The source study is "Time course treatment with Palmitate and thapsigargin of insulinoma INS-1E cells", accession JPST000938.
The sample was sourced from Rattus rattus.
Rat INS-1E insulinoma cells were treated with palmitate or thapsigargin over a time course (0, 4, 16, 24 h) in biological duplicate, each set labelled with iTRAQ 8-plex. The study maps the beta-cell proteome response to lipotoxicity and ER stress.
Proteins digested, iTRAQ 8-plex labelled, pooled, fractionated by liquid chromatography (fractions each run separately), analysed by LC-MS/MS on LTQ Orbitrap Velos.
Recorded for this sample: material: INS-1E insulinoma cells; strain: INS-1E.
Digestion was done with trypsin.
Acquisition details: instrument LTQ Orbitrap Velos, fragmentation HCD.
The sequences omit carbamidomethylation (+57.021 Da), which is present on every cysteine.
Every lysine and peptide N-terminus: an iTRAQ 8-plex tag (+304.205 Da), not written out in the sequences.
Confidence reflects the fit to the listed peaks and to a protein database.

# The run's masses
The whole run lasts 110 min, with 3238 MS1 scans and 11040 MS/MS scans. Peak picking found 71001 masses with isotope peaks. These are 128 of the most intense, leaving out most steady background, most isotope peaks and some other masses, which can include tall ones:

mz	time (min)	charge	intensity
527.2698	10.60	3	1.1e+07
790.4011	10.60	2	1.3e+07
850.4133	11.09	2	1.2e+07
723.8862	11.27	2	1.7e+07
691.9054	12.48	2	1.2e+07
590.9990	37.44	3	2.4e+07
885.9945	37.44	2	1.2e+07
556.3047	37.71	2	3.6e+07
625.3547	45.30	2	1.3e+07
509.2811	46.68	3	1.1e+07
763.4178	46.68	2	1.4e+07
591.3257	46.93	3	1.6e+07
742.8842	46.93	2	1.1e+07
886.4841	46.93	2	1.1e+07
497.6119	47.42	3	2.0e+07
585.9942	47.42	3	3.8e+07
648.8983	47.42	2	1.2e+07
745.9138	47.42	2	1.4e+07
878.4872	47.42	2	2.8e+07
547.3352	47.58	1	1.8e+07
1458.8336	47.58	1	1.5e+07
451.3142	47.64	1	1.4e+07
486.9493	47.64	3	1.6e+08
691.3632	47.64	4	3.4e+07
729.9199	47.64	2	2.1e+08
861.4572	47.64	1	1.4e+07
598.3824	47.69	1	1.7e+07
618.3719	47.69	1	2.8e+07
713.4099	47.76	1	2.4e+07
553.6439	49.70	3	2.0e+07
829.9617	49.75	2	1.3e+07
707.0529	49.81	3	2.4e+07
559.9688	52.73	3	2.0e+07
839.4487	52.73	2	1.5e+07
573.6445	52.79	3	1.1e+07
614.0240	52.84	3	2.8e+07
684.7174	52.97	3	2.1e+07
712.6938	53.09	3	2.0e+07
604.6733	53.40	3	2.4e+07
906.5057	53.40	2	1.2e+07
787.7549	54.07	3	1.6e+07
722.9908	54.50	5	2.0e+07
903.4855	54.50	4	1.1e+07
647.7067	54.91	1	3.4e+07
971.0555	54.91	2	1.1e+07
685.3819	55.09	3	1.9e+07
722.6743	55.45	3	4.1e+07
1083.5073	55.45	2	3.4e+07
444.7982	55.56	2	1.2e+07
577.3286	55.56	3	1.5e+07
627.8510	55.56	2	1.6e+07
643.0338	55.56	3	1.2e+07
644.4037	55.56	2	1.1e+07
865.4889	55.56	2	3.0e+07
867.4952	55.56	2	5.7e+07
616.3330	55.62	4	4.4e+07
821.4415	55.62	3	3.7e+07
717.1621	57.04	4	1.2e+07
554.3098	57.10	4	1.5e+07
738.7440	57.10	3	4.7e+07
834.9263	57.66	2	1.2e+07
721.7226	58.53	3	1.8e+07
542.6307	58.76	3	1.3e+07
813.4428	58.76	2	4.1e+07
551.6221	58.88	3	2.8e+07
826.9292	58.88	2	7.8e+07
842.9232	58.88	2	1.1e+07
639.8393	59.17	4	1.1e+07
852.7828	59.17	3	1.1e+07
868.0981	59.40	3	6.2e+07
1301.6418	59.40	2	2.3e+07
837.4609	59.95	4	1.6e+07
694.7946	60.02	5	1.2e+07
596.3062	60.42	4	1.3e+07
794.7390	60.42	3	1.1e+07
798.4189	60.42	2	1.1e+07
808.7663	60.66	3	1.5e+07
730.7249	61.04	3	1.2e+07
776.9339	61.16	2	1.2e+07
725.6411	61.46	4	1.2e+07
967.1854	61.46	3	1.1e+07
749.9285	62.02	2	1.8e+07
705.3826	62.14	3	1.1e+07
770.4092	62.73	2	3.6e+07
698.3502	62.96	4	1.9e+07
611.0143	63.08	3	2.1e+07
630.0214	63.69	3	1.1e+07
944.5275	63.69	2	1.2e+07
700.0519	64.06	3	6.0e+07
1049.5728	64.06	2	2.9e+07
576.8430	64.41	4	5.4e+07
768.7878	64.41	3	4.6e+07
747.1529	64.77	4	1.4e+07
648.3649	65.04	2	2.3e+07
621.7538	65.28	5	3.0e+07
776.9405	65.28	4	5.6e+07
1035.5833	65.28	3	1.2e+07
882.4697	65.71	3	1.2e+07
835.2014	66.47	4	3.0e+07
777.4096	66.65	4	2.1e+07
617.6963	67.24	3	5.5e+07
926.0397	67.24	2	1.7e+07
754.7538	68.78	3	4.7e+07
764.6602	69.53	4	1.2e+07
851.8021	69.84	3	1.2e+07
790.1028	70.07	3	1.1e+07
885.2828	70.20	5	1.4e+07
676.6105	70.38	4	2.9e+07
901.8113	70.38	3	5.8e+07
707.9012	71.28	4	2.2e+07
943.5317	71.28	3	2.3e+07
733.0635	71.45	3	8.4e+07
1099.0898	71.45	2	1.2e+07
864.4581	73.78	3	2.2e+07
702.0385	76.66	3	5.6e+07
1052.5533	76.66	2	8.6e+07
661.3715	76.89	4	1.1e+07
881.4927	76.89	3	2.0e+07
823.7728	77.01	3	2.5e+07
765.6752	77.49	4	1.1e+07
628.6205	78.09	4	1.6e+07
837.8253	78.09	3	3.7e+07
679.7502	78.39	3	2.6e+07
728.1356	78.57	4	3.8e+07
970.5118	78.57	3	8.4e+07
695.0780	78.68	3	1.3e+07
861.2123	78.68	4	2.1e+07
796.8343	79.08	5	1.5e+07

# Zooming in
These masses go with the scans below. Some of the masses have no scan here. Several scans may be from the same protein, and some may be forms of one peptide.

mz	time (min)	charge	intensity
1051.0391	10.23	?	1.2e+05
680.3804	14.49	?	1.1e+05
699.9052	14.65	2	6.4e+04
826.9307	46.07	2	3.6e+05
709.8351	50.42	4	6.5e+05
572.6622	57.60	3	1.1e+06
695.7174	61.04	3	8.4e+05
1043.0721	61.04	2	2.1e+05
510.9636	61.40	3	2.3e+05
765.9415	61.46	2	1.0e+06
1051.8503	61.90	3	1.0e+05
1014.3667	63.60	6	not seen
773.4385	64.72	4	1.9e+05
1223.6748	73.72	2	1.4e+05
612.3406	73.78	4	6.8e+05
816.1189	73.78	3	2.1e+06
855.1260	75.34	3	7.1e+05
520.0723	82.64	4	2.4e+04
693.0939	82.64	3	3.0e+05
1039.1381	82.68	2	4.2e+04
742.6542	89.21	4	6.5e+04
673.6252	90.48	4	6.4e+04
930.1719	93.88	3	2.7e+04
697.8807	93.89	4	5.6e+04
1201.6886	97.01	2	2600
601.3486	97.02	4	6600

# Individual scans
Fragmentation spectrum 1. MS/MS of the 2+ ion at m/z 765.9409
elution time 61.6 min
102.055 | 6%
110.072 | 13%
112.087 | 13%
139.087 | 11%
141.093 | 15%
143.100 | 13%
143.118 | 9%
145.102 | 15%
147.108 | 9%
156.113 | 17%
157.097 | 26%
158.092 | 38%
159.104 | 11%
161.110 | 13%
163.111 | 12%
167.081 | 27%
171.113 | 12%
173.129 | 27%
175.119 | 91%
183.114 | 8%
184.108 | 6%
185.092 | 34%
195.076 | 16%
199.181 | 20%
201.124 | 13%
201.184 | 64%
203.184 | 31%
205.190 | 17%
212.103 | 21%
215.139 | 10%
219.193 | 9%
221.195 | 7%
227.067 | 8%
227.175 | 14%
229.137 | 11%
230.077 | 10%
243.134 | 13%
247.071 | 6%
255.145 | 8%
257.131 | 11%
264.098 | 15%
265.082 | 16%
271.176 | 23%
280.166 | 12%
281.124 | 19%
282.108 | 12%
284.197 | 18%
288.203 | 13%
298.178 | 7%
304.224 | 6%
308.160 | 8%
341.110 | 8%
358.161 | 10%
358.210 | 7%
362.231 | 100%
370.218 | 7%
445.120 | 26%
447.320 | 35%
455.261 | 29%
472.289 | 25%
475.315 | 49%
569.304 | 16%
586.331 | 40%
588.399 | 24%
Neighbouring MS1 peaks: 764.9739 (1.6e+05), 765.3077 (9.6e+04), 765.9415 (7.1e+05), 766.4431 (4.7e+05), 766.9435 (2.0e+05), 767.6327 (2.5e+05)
Fragment assignments:
175.12: y1
288.20: y2
472.29: y4
586.33: y5
362.23: b1
475.32: b2
588.40: b3
158.09: y1-17
271.18: y2-17
358.21: y3-17
455.26: y4-17
569.30: y5-17
447.32: a2
280.17: PSI-18 internal
298.18: PSI internal
358.16: LED internal
102.06: E immonium
112.09: R-17 immonium
Assignment: GLLLEDNPSIR, 99%

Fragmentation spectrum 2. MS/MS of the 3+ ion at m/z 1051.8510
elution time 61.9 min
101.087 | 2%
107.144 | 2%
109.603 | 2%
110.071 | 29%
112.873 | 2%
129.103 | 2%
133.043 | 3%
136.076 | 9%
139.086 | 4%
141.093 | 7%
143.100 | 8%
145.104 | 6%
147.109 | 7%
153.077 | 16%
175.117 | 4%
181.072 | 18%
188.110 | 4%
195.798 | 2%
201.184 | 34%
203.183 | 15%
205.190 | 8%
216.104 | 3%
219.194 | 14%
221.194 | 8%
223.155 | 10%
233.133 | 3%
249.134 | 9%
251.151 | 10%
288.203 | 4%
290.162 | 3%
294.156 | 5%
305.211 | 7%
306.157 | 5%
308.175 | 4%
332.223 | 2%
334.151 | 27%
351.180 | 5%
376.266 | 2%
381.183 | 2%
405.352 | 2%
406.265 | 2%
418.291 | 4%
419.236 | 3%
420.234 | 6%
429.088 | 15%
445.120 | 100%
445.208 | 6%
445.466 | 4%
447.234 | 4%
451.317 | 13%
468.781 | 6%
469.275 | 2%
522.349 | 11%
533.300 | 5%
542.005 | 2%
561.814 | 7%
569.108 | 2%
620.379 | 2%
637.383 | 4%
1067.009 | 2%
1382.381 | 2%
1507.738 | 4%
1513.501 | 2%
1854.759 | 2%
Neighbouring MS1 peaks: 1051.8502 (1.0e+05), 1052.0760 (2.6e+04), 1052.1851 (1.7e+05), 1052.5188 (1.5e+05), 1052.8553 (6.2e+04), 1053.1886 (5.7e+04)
Fragment assignments: -
Assignment: not identified

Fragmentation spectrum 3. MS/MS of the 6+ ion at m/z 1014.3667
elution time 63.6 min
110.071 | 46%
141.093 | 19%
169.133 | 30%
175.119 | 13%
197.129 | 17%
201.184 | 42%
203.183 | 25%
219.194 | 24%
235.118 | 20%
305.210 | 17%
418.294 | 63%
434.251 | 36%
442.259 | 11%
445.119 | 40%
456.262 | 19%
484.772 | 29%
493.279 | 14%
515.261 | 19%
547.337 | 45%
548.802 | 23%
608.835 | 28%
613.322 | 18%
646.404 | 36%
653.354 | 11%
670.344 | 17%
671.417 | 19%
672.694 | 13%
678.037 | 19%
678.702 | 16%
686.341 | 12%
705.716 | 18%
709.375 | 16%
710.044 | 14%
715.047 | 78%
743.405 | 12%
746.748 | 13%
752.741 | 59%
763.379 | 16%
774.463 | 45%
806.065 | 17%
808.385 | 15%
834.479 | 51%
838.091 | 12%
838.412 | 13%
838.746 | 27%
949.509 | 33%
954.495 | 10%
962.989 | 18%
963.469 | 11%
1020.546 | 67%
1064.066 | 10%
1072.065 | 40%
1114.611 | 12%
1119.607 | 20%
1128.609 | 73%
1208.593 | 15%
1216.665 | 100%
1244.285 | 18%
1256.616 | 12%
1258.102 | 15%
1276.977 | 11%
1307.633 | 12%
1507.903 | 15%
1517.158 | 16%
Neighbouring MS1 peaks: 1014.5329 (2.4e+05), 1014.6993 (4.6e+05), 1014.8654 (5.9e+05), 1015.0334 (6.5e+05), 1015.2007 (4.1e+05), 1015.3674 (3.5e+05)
Fragment assignments: -
Assignment: unidentified

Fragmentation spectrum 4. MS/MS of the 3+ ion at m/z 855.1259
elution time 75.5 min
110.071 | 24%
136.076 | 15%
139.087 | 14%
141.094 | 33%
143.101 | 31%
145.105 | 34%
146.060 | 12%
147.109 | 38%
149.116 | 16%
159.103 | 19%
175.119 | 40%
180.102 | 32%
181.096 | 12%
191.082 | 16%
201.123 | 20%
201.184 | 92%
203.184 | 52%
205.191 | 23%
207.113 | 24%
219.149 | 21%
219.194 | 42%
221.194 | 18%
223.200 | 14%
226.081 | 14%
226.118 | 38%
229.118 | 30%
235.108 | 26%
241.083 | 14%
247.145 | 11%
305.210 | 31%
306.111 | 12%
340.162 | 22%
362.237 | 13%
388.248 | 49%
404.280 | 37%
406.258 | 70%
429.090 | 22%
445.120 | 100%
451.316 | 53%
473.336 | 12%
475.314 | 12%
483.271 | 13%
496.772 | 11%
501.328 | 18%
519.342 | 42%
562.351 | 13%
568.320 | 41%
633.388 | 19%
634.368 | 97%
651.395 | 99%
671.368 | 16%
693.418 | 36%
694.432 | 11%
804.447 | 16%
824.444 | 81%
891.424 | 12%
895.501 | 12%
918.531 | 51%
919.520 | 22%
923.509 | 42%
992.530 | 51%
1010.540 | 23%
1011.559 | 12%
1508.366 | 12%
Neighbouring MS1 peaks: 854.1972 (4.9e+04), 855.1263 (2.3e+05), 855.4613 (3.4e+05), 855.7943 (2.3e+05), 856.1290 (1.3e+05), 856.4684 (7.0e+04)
Fragment assignments: -
Assignment: no confident match

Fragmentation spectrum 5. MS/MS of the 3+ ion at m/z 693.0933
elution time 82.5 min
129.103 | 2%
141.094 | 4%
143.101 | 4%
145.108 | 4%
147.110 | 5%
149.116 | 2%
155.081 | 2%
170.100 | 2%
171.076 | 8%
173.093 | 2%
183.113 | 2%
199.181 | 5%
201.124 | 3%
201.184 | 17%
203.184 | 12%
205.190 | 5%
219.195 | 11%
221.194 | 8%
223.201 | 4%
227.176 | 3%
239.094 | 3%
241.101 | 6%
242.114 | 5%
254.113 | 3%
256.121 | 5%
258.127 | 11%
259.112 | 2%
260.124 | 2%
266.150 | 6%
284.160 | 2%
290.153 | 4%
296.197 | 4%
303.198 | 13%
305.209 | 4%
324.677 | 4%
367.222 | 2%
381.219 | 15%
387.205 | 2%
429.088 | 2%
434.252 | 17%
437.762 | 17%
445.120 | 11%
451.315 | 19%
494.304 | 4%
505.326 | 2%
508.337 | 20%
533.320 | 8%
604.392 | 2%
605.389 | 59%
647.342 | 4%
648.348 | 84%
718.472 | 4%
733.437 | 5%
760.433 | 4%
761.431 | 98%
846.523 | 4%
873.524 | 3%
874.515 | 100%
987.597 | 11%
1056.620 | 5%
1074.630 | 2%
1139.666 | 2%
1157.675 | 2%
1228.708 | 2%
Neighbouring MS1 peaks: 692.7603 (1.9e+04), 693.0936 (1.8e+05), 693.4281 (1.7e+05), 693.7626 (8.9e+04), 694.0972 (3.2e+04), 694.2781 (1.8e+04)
Fragment assignments:
451.32: y1
508.34: y2
605.39: y3
303.20: y3^2
718.47: y4
434.25: b1
533.32: b2
648.35: b3
761.43: b4
874.52: b5
987.60: b6
1074.63: b7
1056.62: b7-18
1157.68: b8-18
1228.71: b9-18
505.33: a2
733.44: a4
846.52: a5
155.08: PG internal
173.09: TA internal
183.11: IS-18 internal
199.18: IL-28 internal
201.12: IS internal
227.18: IL internal
242.11: STA-18 internal
260.12: STA internal
305.21: tag ion
Assignment: EVDILISTALIPGK, 99%

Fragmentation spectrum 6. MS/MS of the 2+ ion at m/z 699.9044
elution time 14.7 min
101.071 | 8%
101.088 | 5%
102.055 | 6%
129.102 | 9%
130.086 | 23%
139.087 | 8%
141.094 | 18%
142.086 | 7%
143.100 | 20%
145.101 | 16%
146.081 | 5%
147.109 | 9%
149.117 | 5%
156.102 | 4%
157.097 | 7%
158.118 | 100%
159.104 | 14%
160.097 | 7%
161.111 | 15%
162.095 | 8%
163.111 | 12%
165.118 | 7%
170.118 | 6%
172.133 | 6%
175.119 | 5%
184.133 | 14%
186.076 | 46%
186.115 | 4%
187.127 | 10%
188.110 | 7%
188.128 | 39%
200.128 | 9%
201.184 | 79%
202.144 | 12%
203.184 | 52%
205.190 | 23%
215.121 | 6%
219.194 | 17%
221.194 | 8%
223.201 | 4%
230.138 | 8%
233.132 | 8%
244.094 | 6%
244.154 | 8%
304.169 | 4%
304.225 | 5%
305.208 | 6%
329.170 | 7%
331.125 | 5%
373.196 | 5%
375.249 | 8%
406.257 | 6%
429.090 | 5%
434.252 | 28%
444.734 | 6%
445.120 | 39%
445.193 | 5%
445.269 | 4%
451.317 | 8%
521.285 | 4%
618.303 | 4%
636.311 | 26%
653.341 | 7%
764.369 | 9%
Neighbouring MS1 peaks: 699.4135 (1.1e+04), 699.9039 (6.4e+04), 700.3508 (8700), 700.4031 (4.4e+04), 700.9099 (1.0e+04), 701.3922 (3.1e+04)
Fragment assignments:
451.32: y1
434.25: b1
521.29: b2
636.31: b3
764.37: b4
618.30: b3-18
406.26: a1
101.07: Q immonium
102.06: E immonium
305.21: tag ion
Assignment: ESDQLAK, 90%

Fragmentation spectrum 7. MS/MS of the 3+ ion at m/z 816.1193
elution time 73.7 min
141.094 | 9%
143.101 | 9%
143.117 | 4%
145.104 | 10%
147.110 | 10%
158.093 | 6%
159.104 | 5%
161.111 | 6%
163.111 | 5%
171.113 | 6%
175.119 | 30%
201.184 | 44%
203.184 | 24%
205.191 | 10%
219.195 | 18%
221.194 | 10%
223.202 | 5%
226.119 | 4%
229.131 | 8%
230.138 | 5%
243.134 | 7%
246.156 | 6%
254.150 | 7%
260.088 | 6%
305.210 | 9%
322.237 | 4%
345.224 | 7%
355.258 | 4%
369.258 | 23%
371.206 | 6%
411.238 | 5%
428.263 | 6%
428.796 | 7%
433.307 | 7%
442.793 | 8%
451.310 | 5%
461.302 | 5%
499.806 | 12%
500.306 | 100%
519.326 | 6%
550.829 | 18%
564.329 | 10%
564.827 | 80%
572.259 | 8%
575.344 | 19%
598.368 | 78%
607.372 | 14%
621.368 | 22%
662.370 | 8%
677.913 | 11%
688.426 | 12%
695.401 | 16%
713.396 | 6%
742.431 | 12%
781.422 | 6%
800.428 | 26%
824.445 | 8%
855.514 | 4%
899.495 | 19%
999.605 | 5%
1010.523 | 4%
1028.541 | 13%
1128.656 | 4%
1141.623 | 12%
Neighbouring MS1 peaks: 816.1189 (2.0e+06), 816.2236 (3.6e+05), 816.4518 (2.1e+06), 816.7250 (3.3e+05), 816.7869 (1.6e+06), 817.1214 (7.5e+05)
Fragment assignments:
175.12: y1
246.16: y2
345.22: y3
662.37: y6
369.26: b1^2
442.79: b2^2
999.61: b3
500.31: b3^2
1128.66: b4
564.83: b4^2
621.37: b5^2
677.91: b6^2
742.43: b7^2
158.09: y1-17
229.13: y2-17
428.26: y4-64
598.37: y6-64
713.40: y7-64
800.43: y8-64
899.50: y9-64
1028.54: y10-64
1141.62: y11-64
260.09: SDG internal
305.21: tag ion
Assignment: KFDEILEVSDGIM[+15.9949]VAR, 99%

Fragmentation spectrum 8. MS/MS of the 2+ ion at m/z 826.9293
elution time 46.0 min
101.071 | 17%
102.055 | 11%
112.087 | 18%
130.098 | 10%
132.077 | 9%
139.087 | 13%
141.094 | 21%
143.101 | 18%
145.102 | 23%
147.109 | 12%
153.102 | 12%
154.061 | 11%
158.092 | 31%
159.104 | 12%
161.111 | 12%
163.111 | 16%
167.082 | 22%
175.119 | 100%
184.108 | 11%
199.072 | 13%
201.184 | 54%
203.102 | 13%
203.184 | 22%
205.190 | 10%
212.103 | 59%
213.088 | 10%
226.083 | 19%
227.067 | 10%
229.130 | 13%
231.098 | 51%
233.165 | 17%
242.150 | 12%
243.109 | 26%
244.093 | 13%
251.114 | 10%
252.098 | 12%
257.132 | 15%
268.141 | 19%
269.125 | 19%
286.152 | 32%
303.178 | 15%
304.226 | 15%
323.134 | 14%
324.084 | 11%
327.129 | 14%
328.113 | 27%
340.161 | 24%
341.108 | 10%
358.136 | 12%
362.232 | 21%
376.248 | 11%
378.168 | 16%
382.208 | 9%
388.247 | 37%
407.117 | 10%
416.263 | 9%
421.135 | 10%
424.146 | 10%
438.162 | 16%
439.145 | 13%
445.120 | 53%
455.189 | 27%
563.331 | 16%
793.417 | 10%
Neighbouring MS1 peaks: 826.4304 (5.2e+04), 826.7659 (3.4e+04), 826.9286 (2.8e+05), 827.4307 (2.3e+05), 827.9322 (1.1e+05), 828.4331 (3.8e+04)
Fragment assignments:
175.12: y1
303.18: y2
416.26: y3
563.33: y4
793.42: y6
158.09: y1-17
286.15: y2-17
101.07: Q immonium
102.06: E immonium
112.09: R-17 immonium
Assignment: TPNQDTEFLQR, 99%

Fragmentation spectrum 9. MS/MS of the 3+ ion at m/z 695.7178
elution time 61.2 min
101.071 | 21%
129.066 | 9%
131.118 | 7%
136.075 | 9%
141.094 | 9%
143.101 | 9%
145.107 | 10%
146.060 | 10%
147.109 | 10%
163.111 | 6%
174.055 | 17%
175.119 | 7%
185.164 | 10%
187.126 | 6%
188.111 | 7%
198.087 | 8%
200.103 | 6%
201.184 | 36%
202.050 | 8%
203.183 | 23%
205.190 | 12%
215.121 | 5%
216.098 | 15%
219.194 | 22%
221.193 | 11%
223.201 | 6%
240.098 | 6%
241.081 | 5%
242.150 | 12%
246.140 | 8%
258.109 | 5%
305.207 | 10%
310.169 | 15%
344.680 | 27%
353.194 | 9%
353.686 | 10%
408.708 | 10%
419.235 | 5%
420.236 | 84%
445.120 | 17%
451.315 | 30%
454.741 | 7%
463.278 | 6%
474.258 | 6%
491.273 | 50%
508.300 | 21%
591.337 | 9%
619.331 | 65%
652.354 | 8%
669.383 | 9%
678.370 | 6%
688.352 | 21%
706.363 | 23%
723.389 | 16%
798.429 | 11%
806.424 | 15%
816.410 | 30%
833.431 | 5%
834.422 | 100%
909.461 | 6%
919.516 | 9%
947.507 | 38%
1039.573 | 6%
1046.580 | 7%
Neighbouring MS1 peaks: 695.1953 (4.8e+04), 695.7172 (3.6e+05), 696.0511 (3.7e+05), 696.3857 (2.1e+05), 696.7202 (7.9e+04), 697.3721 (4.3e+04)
Fragment assignments:
451.32: y1
669.38: y2
798.43: y3
1039.57: y5
420.24: b1
491.27: b2
619.33: b3
706.36: b4
834.42: b5
947.51: b6
1046.58: b7
652.35: y2-17
909.46: y4-17
454.74: y4-18^2
688.35: b4-18
816.41: b5-18
463.28: a2
591.34: a3
678.37: a4
806.42: a5
919.52: a6
198.09: QS-18 internal
200.10: AQ internal
216.10: QS internal
240.10: QE-18 internal
242.15: QL internal
258.11: QE internal
101.07: Q immonium
305.21: tag ion
Assignment: DAQSQLVLQEW[+31.9898]K, 90%

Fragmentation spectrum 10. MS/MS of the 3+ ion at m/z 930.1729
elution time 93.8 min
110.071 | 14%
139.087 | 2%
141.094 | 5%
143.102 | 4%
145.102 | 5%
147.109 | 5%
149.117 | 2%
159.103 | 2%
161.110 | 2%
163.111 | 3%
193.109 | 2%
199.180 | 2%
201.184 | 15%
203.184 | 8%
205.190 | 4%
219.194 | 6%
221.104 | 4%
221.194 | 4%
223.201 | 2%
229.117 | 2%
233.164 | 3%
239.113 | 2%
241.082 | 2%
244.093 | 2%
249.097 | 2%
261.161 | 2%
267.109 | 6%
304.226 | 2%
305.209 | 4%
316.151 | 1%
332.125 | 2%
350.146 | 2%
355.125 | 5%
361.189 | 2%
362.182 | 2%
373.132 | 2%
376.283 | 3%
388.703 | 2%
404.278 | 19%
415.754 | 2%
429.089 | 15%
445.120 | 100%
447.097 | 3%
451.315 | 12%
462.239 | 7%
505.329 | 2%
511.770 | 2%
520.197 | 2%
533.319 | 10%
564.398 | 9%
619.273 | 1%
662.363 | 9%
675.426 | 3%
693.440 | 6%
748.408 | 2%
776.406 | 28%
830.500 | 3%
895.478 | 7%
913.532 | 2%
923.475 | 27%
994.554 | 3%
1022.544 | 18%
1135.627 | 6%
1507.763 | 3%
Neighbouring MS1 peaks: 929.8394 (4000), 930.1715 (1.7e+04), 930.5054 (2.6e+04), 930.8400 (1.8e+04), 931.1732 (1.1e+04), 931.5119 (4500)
Fragment assignments:
451.32: y1
564.40: y2
693.44: y3
830.50: y4
415.75: y4^2
404.28: b1
533.32: b2
662.36: b3
776.41: b4
923.48: b5
1022.54: b6
1135.63: b7
675.43: y3-18
913.53: y5-64
376.28: a1
505.33: a2
748.41: a4
895.48: a5
994.55: a6
316.15: SDL internal
355.13: EEN-18 internal
361.19: NFV internal
373.13: EEN internal
520.20: EENF internal
110.07: H immonium
305.21: tag ion
Assignment: VEENFVILFSDLTM[+15.9949]HELK, 99%

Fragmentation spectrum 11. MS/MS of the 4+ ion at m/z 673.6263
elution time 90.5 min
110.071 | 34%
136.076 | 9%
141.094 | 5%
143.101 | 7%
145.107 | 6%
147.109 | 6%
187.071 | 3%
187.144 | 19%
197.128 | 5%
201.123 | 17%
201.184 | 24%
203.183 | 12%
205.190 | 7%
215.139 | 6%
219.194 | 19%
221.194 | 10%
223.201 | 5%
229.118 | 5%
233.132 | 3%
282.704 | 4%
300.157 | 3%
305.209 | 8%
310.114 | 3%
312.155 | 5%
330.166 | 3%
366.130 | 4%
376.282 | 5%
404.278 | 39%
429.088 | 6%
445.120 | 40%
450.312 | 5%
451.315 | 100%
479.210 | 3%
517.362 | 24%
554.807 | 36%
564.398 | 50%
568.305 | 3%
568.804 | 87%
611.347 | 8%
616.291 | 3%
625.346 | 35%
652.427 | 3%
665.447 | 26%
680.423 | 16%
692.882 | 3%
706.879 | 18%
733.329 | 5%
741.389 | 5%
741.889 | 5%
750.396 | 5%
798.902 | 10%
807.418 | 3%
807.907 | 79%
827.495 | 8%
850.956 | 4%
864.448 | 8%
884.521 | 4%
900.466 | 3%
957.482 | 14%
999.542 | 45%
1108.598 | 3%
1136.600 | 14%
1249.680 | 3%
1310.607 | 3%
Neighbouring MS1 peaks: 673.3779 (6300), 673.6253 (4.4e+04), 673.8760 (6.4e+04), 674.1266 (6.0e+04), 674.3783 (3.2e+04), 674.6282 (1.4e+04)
Fragment assignments:
451.32: y1
564.40: y2
282.70: y2^2
665.45: y3
404.28: b1
517.36: b2
680.42: b3
827.50: b4
884.52: b5
999.54: b6
1136.60: b7
568.80: b7^2
1249.68: b8
625.35: b8^2
706.88: b9^2
750.40: b10^2
807.91: b11^2
864.45: b12^2
957.48: b14^2
741.39: b10-18^2
798.90: b11-18^2
376.28: a1
652.43: a3
1108.60: a7
187.07: AD internal
187.14: LT-28 internal
197.13: LT-18 internal
201.12: DL-28 internal
215.14: LT internal
229.12: DL internal
300.16: DLA internal
310.11: GDH internal
312.16: DLT-18 internal
330.17: DLT internal
366.13: YSD internal
479.21: IYSD internal
110.07: H immonium
136.08: Y immonium
305.21: tag ion
741.89: b10-18^2 isotope
Assignment: VLYFGDHIYSDLADLTLK, 99%

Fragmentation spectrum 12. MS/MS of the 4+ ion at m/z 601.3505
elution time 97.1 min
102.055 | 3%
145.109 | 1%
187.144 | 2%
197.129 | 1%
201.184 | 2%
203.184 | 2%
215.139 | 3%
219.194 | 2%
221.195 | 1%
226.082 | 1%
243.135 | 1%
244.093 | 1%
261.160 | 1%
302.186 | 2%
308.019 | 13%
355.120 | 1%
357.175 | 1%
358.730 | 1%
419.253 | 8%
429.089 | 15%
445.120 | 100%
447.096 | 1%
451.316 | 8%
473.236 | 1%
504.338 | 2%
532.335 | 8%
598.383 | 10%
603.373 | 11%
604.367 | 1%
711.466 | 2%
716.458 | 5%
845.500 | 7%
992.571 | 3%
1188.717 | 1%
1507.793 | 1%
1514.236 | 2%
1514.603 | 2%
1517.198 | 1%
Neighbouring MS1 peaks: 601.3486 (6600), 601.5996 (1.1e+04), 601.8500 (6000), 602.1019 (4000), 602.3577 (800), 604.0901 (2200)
Fragment assignments:
451.32: y1
598.38: y2
711.47: y3
419.25: b1
532.34: b2
603.37: b3
716.46: b4
845.50: b5
992.57: b6
504.34: a2
357.18: LEN internal
102.06: E immonium
604.37: b3 isotope
Assignment: NIAIEFLTLENEIFK, 99%

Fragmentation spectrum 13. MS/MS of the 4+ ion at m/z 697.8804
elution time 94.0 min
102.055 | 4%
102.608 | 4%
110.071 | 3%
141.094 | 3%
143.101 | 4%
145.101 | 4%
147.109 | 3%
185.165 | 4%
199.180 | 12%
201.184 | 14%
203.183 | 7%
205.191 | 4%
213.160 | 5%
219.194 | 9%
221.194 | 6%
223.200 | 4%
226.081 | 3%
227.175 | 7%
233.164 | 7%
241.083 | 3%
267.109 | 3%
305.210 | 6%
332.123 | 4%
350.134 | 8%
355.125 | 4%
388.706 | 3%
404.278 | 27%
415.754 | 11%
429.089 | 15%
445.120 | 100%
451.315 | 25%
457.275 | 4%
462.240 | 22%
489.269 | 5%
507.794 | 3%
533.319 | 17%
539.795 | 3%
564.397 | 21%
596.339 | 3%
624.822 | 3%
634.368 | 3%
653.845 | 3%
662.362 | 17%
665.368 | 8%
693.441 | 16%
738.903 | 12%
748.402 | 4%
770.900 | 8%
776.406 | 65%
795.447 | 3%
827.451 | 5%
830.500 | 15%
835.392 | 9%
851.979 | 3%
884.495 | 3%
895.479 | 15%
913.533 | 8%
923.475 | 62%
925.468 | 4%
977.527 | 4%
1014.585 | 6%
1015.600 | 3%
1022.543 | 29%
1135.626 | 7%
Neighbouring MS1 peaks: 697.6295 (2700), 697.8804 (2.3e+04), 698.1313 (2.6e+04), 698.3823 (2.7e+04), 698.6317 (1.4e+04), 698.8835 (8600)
The same neutral mass as scan 10, in a different charge state and at about the same time. The peaks in common include that scan's b5, b6, b7, y1, y2, y3, y4 and y4^2.
Fragment assignments:
451.32: y1
564.40: y2
693.44: y3
830.50: y4
415.75: y4^2
977.53: y5
489.27: y5^2
539.80: y6^2
596.34: y7^2
653.85: y8^2
770.90: y10^2
827.45: y11^2
404.28: b1
533.32: b2
662.36: b3
776.41: b4
923.48: b5
1022.54: b6
1135.63: b7
913.53: y5-64
457.28: y5-64^2
1014.59: y6-64
507.79: y6-64^2
738.90: y10-64^2
795.45: y11-64^2
634.37: a3
748.40: a4
895.48: a5
185.17: VI-28 internal
199.18: IL-28 internal
213.16: VI internal
227.18: IL internal
267.11: HE internal
332.12: FSD-18 internal
350.13: FSD internal
102.06: E immonium
110.07: H immonium
305.21: tag ion
1015.60: y6-64 isotope
Assignment: VEENFVILFSDLTM[+15.9949]HELK, 99%

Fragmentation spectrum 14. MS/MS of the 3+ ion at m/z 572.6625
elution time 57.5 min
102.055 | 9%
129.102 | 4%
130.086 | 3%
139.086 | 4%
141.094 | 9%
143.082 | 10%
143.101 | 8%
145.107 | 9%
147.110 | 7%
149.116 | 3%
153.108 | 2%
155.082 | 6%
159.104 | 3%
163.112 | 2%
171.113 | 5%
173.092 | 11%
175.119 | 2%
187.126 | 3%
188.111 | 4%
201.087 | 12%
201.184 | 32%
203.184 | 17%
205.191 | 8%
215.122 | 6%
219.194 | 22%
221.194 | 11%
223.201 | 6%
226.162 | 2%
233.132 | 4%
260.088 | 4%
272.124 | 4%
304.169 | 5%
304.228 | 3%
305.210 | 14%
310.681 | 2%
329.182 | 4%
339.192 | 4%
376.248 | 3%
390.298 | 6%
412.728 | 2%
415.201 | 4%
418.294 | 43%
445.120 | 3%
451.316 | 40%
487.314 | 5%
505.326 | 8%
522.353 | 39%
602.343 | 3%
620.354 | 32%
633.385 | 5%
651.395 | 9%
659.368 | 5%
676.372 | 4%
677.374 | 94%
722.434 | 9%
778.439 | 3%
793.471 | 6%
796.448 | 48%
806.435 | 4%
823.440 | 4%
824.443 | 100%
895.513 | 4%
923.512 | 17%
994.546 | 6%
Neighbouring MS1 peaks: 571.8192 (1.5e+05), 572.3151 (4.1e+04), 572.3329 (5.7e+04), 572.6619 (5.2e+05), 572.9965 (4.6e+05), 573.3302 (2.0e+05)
Fragment assignments:
451.32: y1
226.16: y1^2
522.35: y2
651.40: y3
722.43: y4
793.47: y5
418.29: b1
505.33: b2
620.35: b3
677.37: b4
824.44: b5
923.51: b6
994.55: b7
633.39: y3-18
487.31: b2-18
602.34: b3-18
659.37: b4-18
806.44: b5-18
390.30: a1
796.45: a5
895.51: a6
143.08: AA internal
171.11: VA internal
173.09: AE-28 internal
201.09: AE internal
260.09: SDG internal
272.12: AAE internal
304.17: GFV internal
102.06: E immonium
305.21: tag ion
Assignment: LSDGFVAAEAK, 99%

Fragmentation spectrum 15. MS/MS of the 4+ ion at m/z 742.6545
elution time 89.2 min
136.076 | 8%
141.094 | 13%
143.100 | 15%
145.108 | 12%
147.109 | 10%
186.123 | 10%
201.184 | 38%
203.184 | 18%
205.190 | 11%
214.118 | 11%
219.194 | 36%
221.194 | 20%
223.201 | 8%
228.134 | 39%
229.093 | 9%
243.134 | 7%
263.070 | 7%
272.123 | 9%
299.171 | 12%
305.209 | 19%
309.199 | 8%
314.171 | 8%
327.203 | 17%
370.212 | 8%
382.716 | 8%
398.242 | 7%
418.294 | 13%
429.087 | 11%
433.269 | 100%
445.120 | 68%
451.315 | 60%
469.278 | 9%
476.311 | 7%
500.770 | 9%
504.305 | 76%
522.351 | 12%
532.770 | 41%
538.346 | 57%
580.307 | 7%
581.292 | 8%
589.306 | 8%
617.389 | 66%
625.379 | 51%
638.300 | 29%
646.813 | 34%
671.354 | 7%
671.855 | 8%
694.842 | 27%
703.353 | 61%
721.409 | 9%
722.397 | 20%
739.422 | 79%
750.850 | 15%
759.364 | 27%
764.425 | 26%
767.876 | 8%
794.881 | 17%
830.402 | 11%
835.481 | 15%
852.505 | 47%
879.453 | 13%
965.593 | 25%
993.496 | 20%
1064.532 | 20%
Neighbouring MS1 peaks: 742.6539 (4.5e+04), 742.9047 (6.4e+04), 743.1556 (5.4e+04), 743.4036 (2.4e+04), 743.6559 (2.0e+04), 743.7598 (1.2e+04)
Fragment assignments:
451.32: y1
538.35: y2
625.38: y3
739.42: y4
370.21: y4^2
852.51: y5
965.59: y6
433.27: b1
504.31: b2
617.39: b3
764.43: b4
879.45: b5
993.50: b6
1064.53: b7
721.41: y4-18
722.40: y4-17
835.48: y5-17
476.31: a2
186.12: NV-28 internal
214.12: NV internal
228.13: NL internal
229.09: NN internal
243.13: LE internal
263.07: M[+15.9949]D internal
272.12: EAA internal
299.17: ALN internal
314.17: LEA internal
327.20: LNV internal
398.24: ALNV internal
305.21: tag ion
Assignment: QALM[+15.9949]DNANNLEAALNVLLNSSK, 99%

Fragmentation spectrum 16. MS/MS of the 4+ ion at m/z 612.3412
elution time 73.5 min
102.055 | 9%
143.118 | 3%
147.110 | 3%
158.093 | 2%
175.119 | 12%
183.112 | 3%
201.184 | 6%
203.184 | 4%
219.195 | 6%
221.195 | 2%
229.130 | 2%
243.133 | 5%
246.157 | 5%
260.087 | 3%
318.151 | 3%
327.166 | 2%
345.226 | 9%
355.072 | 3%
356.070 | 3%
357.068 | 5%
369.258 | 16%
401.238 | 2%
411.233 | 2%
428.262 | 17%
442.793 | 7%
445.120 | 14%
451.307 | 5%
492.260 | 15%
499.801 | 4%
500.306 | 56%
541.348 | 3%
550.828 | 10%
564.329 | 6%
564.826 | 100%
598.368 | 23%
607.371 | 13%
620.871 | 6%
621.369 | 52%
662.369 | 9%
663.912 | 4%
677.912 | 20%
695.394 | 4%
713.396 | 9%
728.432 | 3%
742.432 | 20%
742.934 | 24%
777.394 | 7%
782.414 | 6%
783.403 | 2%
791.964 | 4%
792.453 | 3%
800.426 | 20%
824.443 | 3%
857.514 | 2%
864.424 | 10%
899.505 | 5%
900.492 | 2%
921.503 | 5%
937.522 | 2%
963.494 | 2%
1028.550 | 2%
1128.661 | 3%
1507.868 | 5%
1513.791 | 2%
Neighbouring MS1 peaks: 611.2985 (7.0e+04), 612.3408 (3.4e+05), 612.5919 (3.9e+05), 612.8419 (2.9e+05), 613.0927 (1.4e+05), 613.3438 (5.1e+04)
The same neutral mass as scan 7, in a different charge state and at about the same time. Shared peaks include that scan's b4^2, b5^2, b6^2, b7^2, y1, y2, y3 and y6.
Fragment assignments:
175.12: y1
246.16: y2
345.23: y3
492.26: y4
662.37: y6
777.39: y7
864.42: y8
963.49: y9
369.26: b1^2
442.79: b2^2
500.31: b3^2
1128.66: b4
564.83: b4^2
621.37: b5^2
677.91: b6^2
742.43: b7^2
791.96: b8^2
921.50: b11^2
158.09: y1-17
229.13: y2-17
428.26: y4-64
541.35: y5-64
598.37: y6-64
713.40: y7-64
800.43: y8-64
899.51: y9-64
243.13: EI internal
260.09: SDG internal
318.15: GIM[+15.9949] internal
102.06: E immonium
742.93: b7^2 isotope
792.45: b8^2 isotope
Assignment: KFDEILEVSDGIM[+15.9949]VAR, 99%

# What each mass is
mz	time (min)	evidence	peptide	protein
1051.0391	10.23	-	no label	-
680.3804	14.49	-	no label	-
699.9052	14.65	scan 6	ESDQLAK	Nup153
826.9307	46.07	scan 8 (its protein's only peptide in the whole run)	TPNQDTEFLQR	Pnma2 (rests on one peptide)
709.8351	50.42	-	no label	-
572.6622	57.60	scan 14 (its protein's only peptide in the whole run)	LSDGFVAAEAK	Rictor (rests on one peptide)
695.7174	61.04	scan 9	DAQSQLVLQEW[+31.9898]K	Nt5dc3
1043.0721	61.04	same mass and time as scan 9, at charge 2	DAQSQLVLQEW[+31.9898]K	Nt5dc3
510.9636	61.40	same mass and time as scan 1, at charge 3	GLLLEDNPSIR	Eml6
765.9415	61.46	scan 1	GLLLEDNPSIR	Eml6
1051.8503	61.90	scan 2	no label	-
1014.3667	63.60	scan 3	no label	-
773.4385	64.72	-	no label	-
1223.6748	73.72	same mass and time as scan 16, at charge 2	KFDEILEVSDGIM[+15.9949]VAR	Pklr
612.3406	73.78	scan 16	KFDEILEVSDGIM[+15.9949]VAR	Pklr
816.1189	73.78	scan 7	KFDEILEVSDGIM[+15.9949]VAR	Pklr
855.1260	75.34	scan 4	no label	-
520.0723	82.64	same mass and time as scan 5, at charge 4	EVDILISTALIPGK	Nnt
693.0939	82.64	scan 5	EVDILISTALIPGK	Nnt
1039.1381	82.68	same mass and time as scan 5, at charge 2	EVDILISTALIPGK	Nnt
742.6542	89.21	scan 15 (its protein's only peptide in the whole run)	QALM[+15.9949]DNANNLEAALNVLLNSSK	Tdrd3 (rests on one peptide)
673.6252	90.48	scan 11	VLYFGDHIYSDLADLTLK	Nt5dc3
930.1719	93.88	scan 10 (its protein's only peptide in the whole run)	VEENFVILFSDLTM[+15.9949]HELK	Supt5h (rests on one peptide)
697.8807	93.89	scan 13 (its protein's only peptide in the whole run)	VEENFVILFSDLTM[+15.9949]HELK	Supt5h (rests on one peptide)
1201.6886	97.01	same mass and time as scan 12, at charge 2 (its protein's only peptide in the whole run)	NIAIEFLTLENEIFK	Smc4 (rests on one peptide)
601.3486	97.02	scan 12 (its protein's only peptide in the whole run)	NIAIEFLTLENEIFK	Smc4 (rests on one peptide)

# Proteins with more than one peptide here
- Scans 9 and 11: 2 peptides of 5'-nucleotidase domain containing 3 (Nt5dc3, D3ZAI6, Rattus norvegicus). These scans cover residues 382-399 and 445-456 of its 546 residues.